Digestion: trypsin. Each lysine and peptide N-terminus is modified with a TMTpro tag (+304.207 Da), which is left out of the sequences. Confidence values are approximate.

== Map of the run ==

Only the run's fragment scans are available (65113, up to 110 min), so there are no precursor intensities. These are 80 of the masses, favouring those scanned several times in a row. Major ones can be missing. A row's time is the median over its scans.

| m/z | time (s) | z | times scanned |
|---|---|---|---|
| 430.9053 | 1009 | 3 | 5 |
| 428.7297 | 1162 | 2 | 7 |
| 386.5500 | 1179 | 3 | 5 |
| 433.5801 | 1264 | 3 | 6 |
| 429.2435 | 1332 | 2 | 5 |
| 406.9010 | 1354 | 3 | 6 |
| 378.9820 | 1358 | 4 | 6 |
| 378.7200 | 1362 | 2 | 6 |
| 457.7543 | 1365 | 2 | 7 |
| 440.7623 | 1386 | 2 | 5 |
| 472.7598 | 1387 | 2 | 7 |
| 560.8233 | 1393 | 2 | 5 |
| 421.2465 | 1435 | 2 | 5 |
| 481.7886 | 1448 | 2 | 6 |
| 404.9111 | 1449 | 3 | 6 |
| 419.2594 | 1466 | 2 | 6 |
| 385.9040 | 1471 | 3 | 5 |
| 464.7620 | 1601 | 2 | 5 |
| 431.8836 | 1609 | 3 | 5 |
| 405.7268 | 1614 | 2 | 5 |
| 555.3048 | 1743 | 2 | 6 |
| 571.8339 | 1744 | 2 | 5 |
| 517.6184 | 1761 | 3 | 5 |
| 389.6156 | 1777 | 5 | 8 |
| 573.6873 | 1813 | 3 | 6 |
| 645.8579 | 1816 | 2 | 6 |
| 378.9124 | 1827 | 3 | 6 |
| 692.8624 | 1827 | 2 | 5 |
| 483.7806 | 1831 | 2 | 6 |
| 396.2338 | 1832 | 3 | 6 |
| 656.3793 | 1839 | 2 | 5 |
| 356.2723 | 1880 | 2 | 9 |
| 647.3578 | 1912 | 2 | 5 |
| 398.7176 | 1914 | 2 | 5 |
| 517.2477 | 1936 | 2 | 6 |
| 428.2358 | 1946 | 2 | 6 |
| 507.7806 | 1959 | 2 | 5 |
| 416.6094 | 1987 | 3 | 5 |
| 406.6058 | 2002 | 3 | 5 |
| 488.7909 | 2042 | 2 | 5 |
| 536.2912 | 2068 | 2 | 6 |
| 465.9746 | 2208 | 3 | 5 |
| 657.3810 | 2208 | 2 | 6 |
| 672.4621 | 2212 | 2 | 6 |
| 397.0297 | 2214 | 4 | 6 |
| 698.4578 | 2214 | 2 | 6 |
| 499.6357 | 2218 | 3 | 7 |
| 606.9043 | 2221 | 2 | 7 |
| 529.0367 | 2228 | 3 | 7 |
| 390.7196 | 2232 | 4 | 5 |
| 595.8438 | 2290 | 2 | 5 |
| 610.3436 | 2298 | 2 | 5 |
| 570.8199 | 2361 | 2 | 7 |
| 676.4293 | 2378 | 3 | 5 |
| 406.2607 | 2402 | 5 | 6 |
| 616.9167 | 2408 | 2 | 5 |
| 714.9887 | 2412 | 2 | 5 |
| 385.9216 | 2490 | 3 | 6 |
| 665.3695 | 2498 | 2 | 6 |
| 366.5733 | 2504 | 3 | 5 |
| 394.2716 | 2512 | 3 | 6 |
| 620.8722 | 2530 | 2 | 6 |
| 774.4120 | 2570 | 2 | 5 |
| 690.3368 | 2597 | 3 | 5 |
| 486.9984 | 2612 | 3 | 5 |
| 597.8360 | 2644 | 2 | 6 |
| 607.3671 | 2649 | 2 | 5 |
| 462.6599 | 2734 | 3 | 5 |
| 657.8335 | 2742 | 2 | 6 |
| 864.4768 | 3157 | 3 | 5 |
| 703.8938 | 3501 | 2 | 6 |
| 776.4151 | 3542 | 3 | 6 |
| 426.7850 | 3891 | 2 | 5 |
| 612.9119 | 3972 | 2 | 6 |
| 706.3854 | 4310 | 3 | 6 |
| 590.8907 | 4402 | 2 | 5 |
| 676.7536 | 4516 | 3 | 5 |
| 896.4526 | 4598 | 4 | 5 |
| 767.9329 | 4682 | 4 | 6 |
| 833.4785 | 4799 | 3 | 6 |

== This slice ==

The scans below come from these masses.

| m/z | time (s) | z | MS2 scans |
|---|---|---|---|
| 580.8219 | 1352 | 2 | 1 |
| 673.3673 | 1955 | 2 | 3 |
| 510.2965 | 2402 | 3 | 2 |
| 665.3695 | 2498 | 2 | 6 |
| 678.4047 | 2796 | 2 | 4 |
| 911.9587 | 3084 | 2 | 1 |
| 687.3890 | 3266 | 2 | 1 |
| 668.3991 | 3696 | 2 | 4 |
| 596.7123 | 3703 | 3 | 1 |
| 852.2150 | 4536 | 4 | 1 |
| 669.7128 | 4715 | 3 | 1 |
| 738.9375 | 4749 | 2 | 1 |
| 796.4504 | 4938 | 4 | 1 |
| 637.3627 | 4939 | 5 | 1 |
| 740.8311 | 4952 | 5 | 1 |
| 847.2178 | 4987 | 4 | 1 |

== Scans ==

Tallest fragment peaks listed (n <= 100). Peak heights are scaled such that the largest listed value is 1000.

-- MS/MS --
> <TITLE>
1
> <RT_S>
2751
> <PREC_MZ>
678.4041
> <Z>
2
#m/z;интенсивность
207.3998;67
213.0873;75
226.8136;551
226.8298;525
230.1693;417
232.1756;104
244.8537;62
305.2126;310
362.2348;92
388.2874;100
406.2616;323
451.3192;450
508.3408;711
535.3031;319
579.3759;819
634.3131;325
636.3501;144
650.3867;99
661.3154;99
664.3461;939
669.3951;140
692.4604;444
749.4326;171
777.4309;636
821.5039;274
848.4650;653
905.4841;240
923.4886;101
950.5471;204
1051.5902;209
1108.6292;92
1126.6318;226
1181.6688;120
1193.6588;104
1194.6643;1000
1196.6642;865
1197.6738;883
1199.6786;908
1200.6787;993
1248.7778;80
Possible peptides:
1) TEEIAGK	firm
Marked peaks: whole tag = 305.2126 | b1 = 406.2616 | y1 = 451.3192 | y2 = 508.3408 | b2 = 535.3031 | y3 = 579.3759 | a3 = 636.3501 | b3 = 664.3461 | precursor-H2O^2 = 669.3951 | y4 = 692.4604 | a4 = 749.4326 | b4 = 777.4309 | y5 = 821.5039 | b5 = 848.4650 | b6 = 905.4841 | y6 = 950.5471

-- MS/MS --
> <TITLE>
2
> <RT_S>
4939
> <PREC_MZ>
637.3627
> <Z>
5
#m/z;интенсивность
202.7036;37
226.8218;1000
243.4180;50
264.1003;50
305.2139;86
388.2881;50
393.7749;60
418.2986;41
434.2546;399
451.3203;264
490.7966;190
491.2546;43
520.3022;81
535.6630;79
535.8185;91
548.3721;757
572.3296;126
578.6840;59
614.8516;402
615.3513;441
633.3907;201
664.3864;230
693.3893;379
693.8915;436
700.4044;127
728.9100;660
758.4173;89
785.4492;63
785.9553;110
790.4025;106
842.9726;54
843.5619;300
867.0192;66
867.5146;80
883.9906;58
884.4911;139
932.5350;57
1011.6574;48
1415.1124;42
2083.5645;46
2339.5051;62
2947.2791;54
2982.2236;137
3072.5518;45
Possible peptides:
1) NTLPHLYELALGGTAVGTGLNTHPK	firm
Marked peaks: whole tag = 305.2139 | b5^2 = 434.2546 | y1 = 451.3203 | b6^2 = 490.7966 | b2 = 520.3022 | y7^2 = 535.8185 | y2 = 548.3721 | b7^2 = 572.3296 | y9^2 = 614.8516 | y9^2 isotope = 615.3513 | b3 = 633.3907 | y10^2 = 664.3864 | b9^2 = 693.3893 | b9^2 isotope = 693.8915 | b10^2 = 728.9100 | b11^2 = 785.4492 | b11^2 isotope = 785.9553 | b14-H2O^2 = 883.9906 | b14-NH3^2 = 884.4911

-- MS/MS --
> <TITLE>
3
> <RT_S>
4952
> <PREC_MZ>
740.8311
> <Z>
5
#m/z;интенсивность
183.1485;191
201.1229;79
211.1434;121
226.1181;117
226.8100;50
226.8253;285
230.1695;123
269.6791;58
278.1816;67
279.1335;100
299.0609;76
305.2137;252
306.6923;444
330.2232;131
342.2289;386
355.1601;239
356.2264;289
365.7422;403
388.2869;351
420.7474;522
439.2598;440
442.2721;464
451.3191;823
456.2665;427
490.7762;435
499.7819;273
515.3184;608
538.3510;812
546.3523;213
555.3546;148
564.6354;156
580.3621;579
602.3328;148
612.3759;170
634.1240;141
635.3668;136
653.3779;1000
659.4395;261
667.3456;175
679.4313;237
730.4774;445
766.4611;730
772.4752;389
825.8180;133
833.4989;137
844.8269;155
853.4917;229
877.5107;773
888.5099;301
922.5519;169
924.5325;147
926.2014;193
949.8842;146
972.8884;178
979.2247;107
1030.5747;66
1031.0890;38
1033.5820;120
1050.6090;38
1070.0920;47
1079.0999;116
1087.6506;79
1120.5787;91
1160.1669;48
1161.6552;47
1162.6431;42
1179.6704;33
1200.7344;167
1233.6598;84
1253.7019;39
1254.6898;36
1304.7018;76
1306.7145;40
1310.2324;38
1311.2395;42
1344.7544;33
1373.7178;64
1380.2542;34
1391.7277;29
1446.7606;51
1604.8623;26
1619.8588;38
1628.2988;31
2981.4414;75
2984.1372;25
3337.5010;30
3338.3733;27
Possible peptides:
1) HLGVEASLKPTKWDGMLASLDSK	firm
Marked peaks: int. SL = 201.1229 | y2^2 = 269.6791 | b2^2 = 278.1816 | whole tag = 305.2137 | b3^2 = 306.6923 | b4^2 = 356.2264 | b5^2 = 420.7474 | b1 = 442.2721 | y1 = 451.3191 | b6^2 = 456.2665 | b7-H2O^2 = 490.7762 | b7^2 = 499.7819 | b9^3 = 515.3184 | y2 = 538.3510 | b2 = 555.3546 | b3 = 612.3759 | y3-H2O = 635.3668 | y3 = 653.3779 | int. SLKP = 730.4774 | y4 = 766.4611 | b9^2 = 772.4752 | b14^3 = 825.8180 | b15^3 = 844.8269 | y5 = 853.4917 | b16^3 = 888.5099 | y6 = 924.5325 | b17^3 = 926.2014 | b18^3 = 949.8842 | y13^2 = 1030.5747 | y14-H2O^2 = 1070.0920 | y14^2 = 1079.0999

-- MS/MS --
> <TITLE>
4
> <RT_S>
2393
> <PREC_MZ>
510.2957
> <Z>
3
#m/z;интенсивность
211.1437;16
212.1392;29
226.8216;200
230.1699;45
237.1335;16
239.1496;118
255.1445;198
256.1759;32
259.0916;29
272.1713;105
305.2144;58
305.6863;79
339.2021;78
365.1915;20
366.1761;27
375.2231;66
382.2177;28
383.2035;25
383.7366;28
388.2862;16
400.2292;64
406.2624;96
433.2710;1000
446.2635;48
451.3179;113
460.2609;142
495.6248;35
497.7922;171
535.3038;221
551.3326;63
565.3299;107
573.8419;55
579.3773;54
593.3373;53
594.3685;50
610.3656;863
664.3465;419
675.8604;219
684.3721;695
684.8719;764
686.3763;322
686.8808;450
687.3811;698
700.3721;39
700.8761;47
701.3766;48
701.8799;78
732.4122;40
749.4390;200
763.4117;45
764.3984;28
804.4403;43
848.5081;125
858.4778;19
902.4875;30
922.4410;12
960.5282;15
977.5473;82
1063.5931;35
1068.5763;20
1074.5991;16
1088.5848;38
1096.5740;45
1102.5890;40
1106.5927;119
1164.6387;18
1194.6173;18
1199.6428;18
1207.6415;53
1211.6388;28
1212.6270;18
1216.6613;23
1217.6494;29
Possible peptides:
1) TEEVRPLQPR	firm
Marked peaks: int. PL = 211.1437 | y2-NH3 = 255.1445 | int. VR = 256.1759 | int. EE = 259.0916 | y2 = 272.1713 | whole tag = 305.2144 | y5^2 = 305.6863 | int. PLQ = 339.2021 | y6-NH3^2 = 375.2231 | y3-H2O = 382.2177 | y3-NH3 = 383.2035 | y6^2 = 383.7366 | y3 = 400.2292 | b1 = 406.2624 | y7^2 = 433.2710 | b5^2 = 460.2609 | y8^2 = 497.7922 | b2 = 535.3038 | b7^2 = 565.3299 | y5-NH3 = 593.3373 | y5 = 610.3656 | b3 = 664.3465 | y6-NH3 = 749.4390 | b4 = 763.4117 | y7-NH3 = 848.5081 | b5-NH3 = 902.4875 | y8-NH3 = 977.5473 | y9-NH3 = 1106.5927

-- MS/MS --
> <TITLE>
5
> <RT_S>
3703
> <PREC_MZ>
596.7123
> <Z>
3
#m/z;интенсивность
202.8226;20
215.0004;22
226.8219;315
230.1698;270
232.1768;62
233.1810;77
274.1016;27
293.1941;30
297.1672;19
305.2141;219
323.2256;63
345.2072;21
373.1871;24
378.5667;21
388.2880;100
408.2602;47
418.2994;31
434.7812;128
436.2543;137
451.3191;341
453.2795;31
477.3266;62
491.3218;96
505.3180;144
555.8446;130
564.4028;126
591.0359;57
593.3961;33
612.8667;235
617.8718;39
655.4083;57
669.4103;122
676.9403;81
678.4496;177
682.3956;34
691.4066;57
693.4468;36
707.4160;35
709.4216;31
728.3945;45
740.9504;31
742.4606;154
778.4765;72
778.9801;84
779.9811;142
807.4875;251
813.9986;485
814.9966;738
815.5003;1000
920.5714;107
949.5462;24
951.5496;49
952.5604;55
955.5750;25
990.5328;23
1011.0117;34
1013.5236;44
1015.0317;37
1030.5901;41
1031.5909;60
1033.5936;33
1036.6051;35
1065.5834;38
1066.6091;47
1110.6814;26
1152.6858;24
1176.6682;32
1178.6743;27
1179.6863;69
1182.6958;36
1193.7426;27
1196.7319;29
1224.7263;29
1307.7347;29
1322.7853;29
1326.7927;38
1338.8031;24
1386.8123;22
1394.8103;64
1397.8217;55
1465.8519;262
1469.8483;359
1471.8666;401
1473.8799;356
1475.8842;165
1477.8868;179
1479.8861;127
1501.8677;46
Possible peptides:
1) MKIENLK	firm
Marked peaks: whole tag = 305.2141 | a1 = 408.2602 | b2^2 = 434.7812 | b1 = 436.2543 | y1 = 451.3191 | b3^2 = 491.3218 | b4^2 = 555.8446 | y2 = 564.4028 | precursor-NH3^3 = 591.0359 | b5^2 = 612.8667 | b6^2 = 669.4103 | y6^2 = 676.9403 | y3 = 678.4496 | y4 = 807.4875 | y5 = 920.5714 | b4 = 1110.6814 | a5 = 1196.7319 | b5 = 1224.7263

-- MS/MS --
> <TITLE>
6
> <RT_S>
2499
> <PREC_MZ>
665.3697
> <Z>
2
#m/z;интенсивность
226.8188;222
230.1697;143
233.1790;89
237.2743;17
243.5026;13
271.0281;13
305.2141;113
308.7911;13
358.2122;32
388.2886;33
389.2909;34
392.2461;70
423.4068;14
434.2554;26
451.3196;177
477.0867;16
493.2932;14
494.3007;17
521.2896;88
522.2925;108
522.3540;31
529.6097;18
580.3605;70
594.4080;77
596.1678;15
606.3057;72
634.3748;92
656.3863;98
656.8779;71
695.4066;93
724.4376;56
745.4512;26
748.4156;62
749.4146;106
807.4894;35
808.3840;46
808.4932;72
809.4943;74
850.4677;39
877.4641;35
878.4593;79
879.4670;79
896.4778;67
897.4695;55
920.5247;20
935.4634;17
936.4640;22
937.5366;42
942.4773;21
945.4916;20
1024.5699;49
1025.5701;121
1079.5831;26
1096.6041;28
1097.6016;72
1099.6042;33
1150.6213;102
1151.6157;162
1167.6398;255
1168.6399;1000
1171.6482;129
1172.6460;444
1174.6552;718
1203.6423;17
Possible peptides:
1) EGDAMAK	good
Marked peaks: whole tag = 305.2141 | b1 = 434.2554 | y1 = 451.3196 | y2 = 522.3540 | b3 = 606.3057 | y4 = 724.4376 | b5 = 808.3840 | y6-H2O = 878.4593 | y6-NH3 = 879.4670 | y6 = 896.4778

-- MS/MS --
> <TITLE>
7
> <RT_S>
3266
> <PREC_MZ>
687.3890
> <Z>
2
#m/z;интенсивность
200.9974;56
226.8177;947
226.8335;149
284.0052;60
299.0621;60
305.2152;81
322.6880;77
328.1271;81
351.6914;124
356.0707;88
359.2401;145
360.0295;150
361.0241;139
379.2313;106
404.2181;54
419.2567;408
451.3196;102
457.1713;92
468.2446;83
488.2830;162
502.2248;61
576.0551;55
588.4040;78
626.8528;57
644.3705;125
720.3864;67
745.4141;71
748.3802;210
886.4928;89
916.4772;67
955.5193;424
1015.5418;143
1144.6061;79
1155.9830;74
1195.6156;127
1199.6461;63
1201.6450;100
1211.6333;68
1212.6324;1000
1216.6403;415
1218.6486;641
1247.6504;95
Possible peptides:
1) NPQLEELAR	firm
Marked peaks: whole tag = 305.2152 | y3 = 359.2401 | b1 = 419.2567 | int. PQLE = 468.2446 | y4 = 488.2830 | b3 = 644.3705 | b5 = 886.4928 | y8 = 955.5193 | b6 = 1015.5418 | b8 = 1199.6461

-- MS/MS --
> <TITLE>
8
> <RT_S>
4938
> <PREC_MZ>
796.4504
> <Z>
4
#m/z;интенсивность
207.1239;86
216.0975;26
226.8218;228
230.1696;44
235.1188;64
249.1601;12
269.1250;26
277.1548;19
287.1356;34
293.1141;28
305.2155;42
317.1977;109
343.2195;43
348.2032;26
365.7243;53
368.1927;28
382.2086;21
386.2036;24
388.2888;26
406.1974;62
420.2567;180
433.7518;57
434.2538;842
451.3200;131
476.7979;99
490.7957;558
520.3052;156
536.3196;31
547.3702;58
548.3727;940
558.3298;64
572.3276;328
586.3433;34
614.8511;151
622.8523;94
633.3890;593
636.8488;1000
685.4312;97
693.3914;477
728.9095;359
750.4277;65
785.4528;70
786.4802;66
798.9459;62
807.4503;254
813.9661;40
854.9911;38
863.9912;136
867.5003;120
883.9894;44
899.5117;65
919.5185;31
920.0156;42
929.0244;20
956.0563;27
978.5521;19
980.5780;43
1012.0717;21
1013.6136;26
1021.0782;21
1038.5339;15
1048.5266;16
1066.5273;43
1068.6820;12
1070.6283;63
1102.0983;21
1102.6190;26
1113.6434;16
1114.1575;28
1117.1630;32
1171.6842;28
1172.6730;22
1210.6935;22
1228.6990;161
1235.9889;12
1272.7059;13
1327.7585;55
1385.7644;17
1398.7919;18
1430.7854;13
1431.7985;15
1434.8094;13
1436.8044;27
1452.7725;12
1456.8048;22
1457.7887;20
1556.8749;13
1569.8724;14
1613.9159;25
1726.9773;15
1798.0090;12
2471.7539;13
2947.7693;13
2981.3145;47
The same neutral mass as scan 2, in a different charge state and at about the same time. The peaks in common include that scan's b6^2, b7^2, b9^2, b10^2, b11^2, y1, y2 and y9^2.
Possible peptides:
1) NTLPHLYELALGGTAVGTGLNTHPK	firm
Marked peaks: int. PH-CO = 207.1239 | int. NT = 216.0975 | int. PH = 235.1188 | int. LY-CO = 249.1601 | int. LY = 277.1548 | int. GGTA = 287.1356 | int. YE = 293.1141 | whole tag = 305.2155 | y3^2 = 343.2195 | int. LPH = 348.2032 | int. TGLN = 386.2036 | int. LYE = 406.1974 | b5^2 = 434.2538 | y1 = 451.3200 | b6^2 = 490.7957 | b2 = 520.3052 | y2 = 548.3727 | b7^2 = 572.3276 | y8^2 = 586.3433 | y9^2 = 614.8511 | b3 = 633.3890 | b8^2 = 636.8488 | y3 = 685.4312 | b9^2 = 693.3914 | b10^2 = 728.9095 | y12^2 = 750.4277 | b11^2 = 785.4528 | y4 = 786.4802 | y14^2 = 807.4503 | b12^2 = 813.9661 | y15-H2O^2 = 854.9911 | y15^2 = 863.9912 | b5 = 867.5003 | b14-H2O^2 = 883.9894 | y16^2 = 899.5117 | b15-H2O^2 = 919.5185 | b15-H2O^2 isotope = 920.0156 | y17^2 = 956.0563 | b6 = 980.5780 | y6 = 1013.6136 | y7 = 1070.6283 | y19^2 = 1102.0983 | y8 = 1171.6842 | y9-H2O = 1210.6935 | y9 = 1228.6990 | y10 = 1327.7585 | b9 = 1385.7644 | y11 = 1398.7919 | b10 = 1456.8048 | y13 = 1556.8749 | y15 = 1726.9773 | y16 = 1798.0090

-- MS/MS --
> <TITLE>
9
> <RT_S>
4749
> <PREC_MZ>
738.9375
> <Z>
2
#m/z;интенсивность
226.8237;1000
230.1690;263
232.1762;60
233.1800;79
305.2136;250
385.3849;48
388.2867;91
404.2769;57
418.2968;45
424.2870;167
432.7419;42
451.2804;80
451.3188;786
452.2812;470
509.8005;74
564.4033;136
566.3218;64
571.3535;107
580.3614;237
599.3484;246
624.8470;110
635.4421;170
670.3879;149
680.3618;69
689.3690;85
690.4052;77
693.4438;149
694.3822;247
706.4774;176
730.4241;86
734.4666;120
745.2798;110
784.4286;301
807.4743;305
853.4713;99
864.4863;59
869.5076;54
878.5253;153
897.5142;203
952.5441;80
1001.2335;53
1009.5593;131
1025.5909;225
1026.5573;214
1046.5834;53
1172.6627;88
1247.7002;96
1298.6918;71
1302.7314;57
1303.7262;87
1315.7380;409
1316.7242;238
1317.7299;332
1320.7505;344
Possible peptides:
1) FFANLEK	firm
Marked peaks: whole tag = 305.2136 | a1 = 424.2870 | y1 = 451.3188 | b1 = 452.2812 | a2 = 571.3535 | y2 = 580.3614 | b2 = 599.3484 | b3 = 670.3879 | y3 = 693.4438 | precursor-NH3^2 = 730.4241 | b4 = 784.4286 | y5 = 878.5253 | b5 = 897.5142 | y6 = 1025.5909 | b6 = 1026.5573
Another precursor seems to contribute: ITGGGYVGIGTSLPSVK [z=3] - b5 = 690.4052 | y4 = 734.4666 | b6 = 853.4713 | b7 = 952.5441 | b8 = 1009.5593

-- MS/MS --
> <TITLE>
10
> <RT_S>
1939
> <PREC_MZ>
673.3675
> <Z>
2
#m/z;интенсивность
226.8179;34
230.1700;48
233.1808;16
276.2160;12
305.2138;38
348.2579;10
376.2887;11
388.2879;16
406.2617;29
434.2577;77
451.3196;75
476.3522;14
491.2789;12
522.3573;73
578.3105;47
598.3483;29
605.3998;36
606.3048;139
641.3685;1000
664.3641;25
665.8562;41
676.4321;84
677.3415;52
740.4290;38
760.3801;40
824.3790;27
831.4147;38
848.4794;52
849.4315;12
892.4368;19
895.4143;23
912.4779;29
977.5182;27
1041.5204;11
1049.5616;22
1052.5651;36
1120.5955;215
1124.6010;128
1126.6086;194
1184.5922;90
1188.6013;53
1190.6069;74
Relative to scan 6, the neutral mass is about 16.00 Da heavier. Shared peaks include that scan's b1, b3, y1 and y2. Shifted by that mass: that scan's b5 to 824.3790, y4 to 740.4290, y6 to 912.4779.
Possible peptides:
1) EGDAM(+15.99)AK	firm
Marked peaks: whole tag = 305.2138 | a1 = 406.2617 | b1 = 434.2577 | y1 = 451.3196 | b2 = 491.2789 | y2 = 522.3573 | a3 = 578.3105 | b3 = 606.3048 | precursor-CH4SO^2 = 641.3685 | precursor-H2O^2 = 664.3641 | y4-CH4SO = 676.4321 | b4 = 677.3415 | y4 = 740.4290 | b5-CH4SO = 760.3801 | b5 = 824.3790 | b6-CH4SO = 831.4147 | y6-CH4SO = 848.4794 | b6 = 895.4143 | y6 = 912.4779

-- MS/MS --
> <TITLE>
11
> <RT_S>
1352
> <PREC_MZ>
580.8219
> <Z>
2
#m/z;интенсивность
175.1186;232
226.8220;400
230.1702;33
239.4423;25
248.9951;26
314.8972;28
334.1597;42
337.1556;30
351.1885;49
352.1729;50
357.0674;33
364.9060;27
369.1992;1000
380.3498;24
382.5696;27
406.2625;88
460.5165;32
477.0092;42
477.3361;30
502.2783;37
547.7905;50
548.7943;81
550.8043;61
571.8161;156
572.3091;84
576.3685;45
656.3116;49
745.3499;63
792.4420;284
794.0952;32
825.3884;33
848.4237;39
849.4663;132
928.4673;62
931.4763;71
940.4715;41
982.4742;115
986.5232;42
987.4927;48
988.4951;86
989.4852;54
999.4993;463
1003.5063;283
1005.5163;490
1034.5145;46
Possible peptides:
1) TVATDGHR	firm
Marked peaks: y1 = 175.1186 | y3-H2O = 351.1885 | y3-NH3 = 352.1729 | y3 = 369.1992 | b1 = 406.2625 | a2 = 477.3361 | precursor-H2O^2 = 571.8161 | precursor-NH3^2 = 572.3091 | b3 = 576.3685 | y6 = 656.3116 | b5 = 792.4420 | b6 = 849.4663 | b7 = 986.5232

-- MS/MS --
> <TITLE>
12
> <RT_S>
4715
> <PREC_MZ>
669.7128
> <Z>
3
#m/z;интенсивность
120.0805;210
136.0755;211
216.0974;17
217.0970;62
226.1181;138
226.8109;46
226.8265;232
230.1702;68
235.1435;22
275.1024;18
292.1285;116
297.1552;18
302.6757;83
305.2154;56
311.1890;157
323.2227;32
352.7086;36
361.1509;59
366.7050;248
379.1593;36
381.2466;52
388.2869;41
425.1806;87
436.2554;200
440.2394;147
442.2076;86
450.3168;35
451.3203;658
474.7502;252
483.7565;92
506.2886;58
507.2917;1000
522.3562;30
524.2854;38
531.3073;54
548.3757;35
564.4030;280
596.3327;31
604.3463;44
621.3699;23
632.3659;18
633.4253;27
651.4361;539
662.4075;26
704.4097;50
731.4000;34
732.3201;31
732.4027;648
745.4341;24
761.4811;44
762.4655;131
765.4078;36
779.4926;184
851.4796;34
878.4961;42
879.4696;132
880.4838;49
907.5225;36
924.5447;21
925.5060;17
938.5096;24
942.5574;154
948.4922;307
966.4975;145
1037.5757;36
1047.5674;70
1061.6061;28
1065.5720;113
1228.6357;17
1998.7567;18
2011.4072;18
Possible peptides:
1) MAPQFSVYQSLK	firm
Marked peaks: immonium F = 120.0805 | immonium Y = 136.0755 | int. QS = 216.0974 | int. PQ = 226.1181 | int. YQ = 292.1285 | int. APQ = 297.1552 | whole tag = 305.2154 | int. YQS-H2O = 361.1509 | int. YQS = 379.1593 | y4-H2O^2 = 381.2466 | b1 = 436.2554 | y1 = 451.3203 | b2 = 507.2917 | y2 = 564.4030 | b3 = 604.3463 | y3-H2O = 633.4253 | y3 = 651.4361 | a4 = 704.4097 | b4 = 732.4027 | y4-H2O = 761.4811 | y4-NH3 = 762.4655 | y4 = 779.4926 | a5 = 851.4796 | b5 = 879.4696 | y5-H2O = 924.5447 | a6 = 938.5096 | y5 = 942.5574 | b6-H2O = 948.4922 | b6 = 966.4975 | a7 = 1037.5757 | b7-H2O = 1047.5674 | b7 = 1065.5720 | b8 = 1228.6357

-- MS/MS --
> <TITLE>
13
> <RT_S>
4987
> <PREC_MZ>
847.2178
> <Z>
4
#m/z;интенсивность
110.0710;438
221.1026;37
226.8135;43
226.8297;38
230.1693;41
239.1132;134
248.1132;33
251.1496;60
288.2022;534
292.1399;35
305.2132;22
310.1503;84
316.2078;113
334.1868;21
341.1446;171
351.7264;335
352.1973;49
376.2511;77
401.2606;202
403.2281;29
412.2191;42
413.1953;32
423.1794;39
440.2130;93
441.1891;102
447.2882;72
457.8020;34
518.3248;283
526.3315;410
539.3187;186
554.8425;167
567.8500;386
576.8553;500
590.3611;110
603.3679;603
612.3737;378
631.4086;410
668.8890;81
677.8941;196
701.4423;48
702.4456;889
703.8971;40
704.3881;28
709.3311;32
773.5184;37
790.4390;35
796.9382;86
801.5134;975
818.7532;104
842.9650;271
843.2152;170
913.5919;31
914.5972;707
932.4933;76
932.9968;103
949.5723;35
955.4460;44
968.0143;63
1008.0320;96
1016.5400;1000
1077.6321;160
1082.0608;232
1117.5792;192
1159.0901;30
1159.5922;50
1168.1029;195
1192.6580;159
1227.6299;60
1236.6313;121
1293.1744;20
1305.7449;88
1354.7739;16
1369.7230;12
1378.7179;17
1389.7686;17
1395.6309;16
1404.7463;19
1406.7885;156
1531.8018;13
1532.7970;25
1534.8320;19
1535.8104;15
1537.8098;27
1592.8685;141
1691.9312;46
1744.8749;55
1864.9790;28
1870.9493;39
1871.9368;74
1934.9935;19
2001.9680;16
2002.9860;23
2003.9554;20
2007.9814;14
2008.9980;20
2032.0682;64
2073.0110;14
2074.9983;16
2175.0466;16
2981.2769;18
Possible peptides:
1) AAAIAVIHTAMPAGDVWTIDQNKDLR	firm
Marked peaks: immonium H = 110.0710 | int. HT-H2O = 221.1026 | int. HT = 239.1132 | int. IH = 251.1496 | y2 = 288.2022 | int. HTA-H2O = 292.1399 | whole tag = 305.2132 | int. HTA = 310.1503 | int. IHT-H2O = 334.1868 | int. PAGD = 341.1446 | int. IHT = 352.1973 | b1 = 376.2511 | y3 = 403.2281 | int. PAGDV = 440.2130 | int. HTAM = 441.1891 | b2 = 447.2882 | b3 = 518.3248 | b8^2 = 526.3315 | y6^2 = 539.3187 | b9-H2O^2 = 567.8500 | b9^2 = 576.8553 | b10-H2O^2 = 603.3679 | b10^2 = 612.3737 | b4 = 631.4086 | b11-H2O^2 = 668.8890 | b11^2 = 677.8941 | b5 = 702.4456 | y9^2 = 703.8971 | a6 = 773.5184 | int. DQNK = 790.4390 | y10^2 = 796.9382 | b6 = 801.5134 | precursor-NH3^4 = 842.9650 | precursor-NH3^4 isotope = 843.2152 | b7 = 914.5972 | y13^2 = 932.4933 | y13^2 isotope = 932.9968 | y5 = 949.5723 | y14^2 = 968.0143 | y15-NH3^2 = 1008.0320 | y15^2 = 1016.5400 | y6 = 1077.6321 | y16^2 = 1082.0608 | y17^2 = 1117.5792 | y18-H2O^2 = 1159.0901 | y18-NH3^2 = 1159.5922 | y18^2 = 1168.1029 | y7 = 1192.6580 | y19-H2O^2 = 1227.6299 | y19^2 = 1236.6313 | y20^2 = 1293.1744 | y8 = 1305.7449 | b11 = 1354.7739 | y22-NH3^2 = 1369.7230 | y9-NH3 = 1389.7686 | y9 = 1406.7885 | y10 = 1592.8685 | y11 = 1691.9312 | y15 = 2032.0682

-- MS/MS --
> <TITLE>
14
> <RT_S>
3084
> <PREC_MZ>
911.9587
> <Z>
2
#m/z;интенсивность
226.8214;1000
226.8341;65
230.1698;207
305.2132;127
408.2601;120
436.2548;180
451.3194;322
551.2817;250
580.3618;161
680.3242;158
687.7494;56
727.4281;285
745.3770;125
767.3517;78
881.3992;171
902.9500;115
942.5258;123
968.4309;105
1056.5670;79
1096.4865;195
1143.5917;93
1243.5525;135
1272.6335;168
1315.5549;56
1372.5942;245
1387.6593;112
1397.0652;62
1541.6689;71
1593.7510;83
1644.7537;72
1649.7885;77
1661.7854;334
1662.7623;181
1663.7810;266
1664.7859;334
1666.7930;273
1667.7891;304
Possible peptides:
1) MDESNSQFEK	firm
Marked peaks: whole tag = 305.2132 | a1 = 408.2601 | b1 = 436.2548 | y1 = 451.3194 | b2 = 551.2817 | y2 = 580.3618 | b3 = 680.3242 | y3 = 727.4281 | b4 = 767.3517 | b5 = 881.3992 | precursor-H2O^2 = 902.9500 | y5 = 942.5258 | b6 = 968.4309 | y6 = 1056.5670 | b7 = 1096.4865 | y7 = 1143.5917 | b8 = 1243.5525 | y8 = 1272.6335 | b9 = 1372.5942 | y9 = 1387.6593

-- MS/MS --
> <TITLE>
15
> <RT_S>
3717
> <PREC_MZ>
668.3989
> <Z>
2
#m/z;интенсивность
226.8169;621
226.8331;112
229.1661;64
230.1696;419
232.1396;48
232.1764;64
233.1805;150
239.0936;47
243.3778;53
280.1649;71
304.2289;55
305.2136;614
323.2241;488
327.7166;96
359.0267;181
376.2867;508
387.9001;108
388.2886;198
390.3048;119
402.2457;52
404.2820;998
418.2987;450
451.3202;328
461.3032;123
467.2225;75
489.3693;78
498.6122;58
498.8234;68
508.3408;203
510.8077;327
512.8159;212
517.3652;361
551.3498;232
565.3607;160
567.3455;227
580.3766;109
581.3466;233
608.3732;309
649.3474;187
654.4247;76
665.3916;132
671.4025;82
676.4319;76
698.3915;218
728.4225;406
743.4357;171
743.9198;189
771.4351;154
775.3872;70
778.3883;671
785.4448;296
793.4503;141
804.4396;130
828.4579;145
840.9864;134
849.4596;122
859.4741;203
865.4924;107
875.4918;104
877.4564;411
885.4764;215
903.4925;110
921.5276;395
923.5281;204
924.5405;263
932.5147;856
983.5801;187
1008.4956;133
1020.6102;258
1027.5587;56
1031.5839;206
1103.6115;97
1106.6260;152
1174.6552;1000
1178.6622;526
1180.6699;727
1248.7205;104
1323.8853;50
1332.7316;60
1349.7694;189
Possible peptides:
1) VGFGYGK	firm
Marked peaks: whole tag = 305.2136 | a1 = 376.2867 | b1 = 404.2820 | y1 = 451.3202 | b2 = 461.3032 | y2 = 508.3408 | a3 = 580.3766 | b3 = 608.3732 | b4 = 665.3916 | y3 = 671.4025 | y4 = 728.4225 | b5 = 828.4579 | y5 = 875.4918 | b6 = 885.4764 | y6 = 932.5147

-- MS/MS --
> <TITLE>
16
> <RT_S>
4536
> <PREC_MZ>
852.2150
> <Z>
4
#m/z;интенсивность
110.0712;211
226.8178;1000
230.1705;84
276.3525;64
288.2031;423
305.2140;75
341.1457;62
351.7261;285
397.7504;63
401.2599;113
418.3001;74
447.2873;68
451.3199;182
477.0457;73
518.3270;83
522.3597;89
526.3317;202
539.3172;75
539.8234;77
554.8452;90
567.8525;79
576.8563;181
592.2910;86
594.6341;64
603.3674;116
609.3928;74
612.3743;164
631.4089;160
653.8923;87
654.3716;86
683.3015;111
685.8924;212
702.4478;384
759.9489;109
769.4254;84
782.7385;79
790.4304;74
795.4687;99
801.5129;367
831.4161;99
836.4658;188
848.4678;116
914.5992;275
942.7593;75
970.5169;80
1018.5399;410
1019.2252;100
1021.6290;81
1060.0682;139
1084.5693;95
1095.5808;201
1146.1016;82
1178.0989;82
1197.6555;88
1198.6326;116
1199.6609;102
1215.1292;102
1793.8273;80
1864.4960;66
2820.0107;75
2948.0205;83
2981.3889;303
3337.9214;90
Relative to scan 13, the neutral mass is about 19.99 Da heavier. The peaks in common include that scan's b5, b6, b7, b8^2, b9^2, b10^2, y2 and y6^2. Shifted by that mass, divided by the ion's charge: that scan's y18^2 to 1178.0989.
Possible peptides:
1) AAAIAVIHTAM(+15.99)PAGDVW(+3.99)TIDQNKDLR	fair
Marked peaks: immonium H = 110.0712 | y2 = 288.2031 | whole tag = 305.2140 | int. PAGD = 341.1457 | b2 = 447.2873 | b3 = 518.3270 | b8^2 = 526.3317 | y6^2 = 539.3172 | y6^2 isotope = 539.8234 | b9-H2O^2 = 567.8525 | b9^2 = 576.8563 | b10-H2O^2 = 603.3674 | b10^2 = 612.3743 | b4 = 631.4089 | b11^2 = 685.8924 | b5 = 702.4478 | y10-NH3^2 = 790.4304 | b6 = 801.5129 | y19^3 = 831.4161 | y11^2 = 848.4678 | b7 = 914.5992 | y15^2 = 1018.5399 | y18-CH4SO^2 = 1146.1016 | y18^2 = 1178.0989

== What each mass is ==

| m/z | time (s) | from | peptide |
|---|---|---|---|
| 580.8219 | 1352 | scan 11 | TVATDGHR |
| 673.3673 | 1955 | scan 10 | EGDAM(+15.99)AK |
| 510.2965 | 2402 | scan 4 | TEEVRPLQPR |
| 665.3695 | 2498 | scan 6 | EGDAMAK |
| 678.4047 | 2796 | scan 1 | TEEIAGK |
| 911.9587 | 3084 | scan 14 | MDESNSQFEK |
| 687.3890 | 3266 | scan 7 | NPQLEELAR |
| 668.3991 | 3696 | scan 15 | VGFGYGK |
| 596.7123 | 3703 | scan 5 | MKIENLK |
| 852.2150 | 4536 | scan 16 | AAAIAVIHTAM(+15.99)PAGDVW(+3.99)TIDQNKDLR (uncertain) |
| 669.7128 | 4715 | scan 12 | MAPQFSVYQSLK |
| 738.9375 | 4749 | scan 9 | FFANLEK |
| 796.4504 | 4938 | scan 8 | NTLPHLYELALGGTAVGTGLNTHPK |
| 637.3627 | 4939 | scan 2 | NTLPHLYELALGGTAVGTGLNTHPK |
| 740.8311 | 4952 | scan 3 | HLGVEASLKPTKWDGMLASLDSK |
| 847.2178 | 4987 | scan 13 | AAAIAVIHTAMPAGDVWTIDQNKDLR |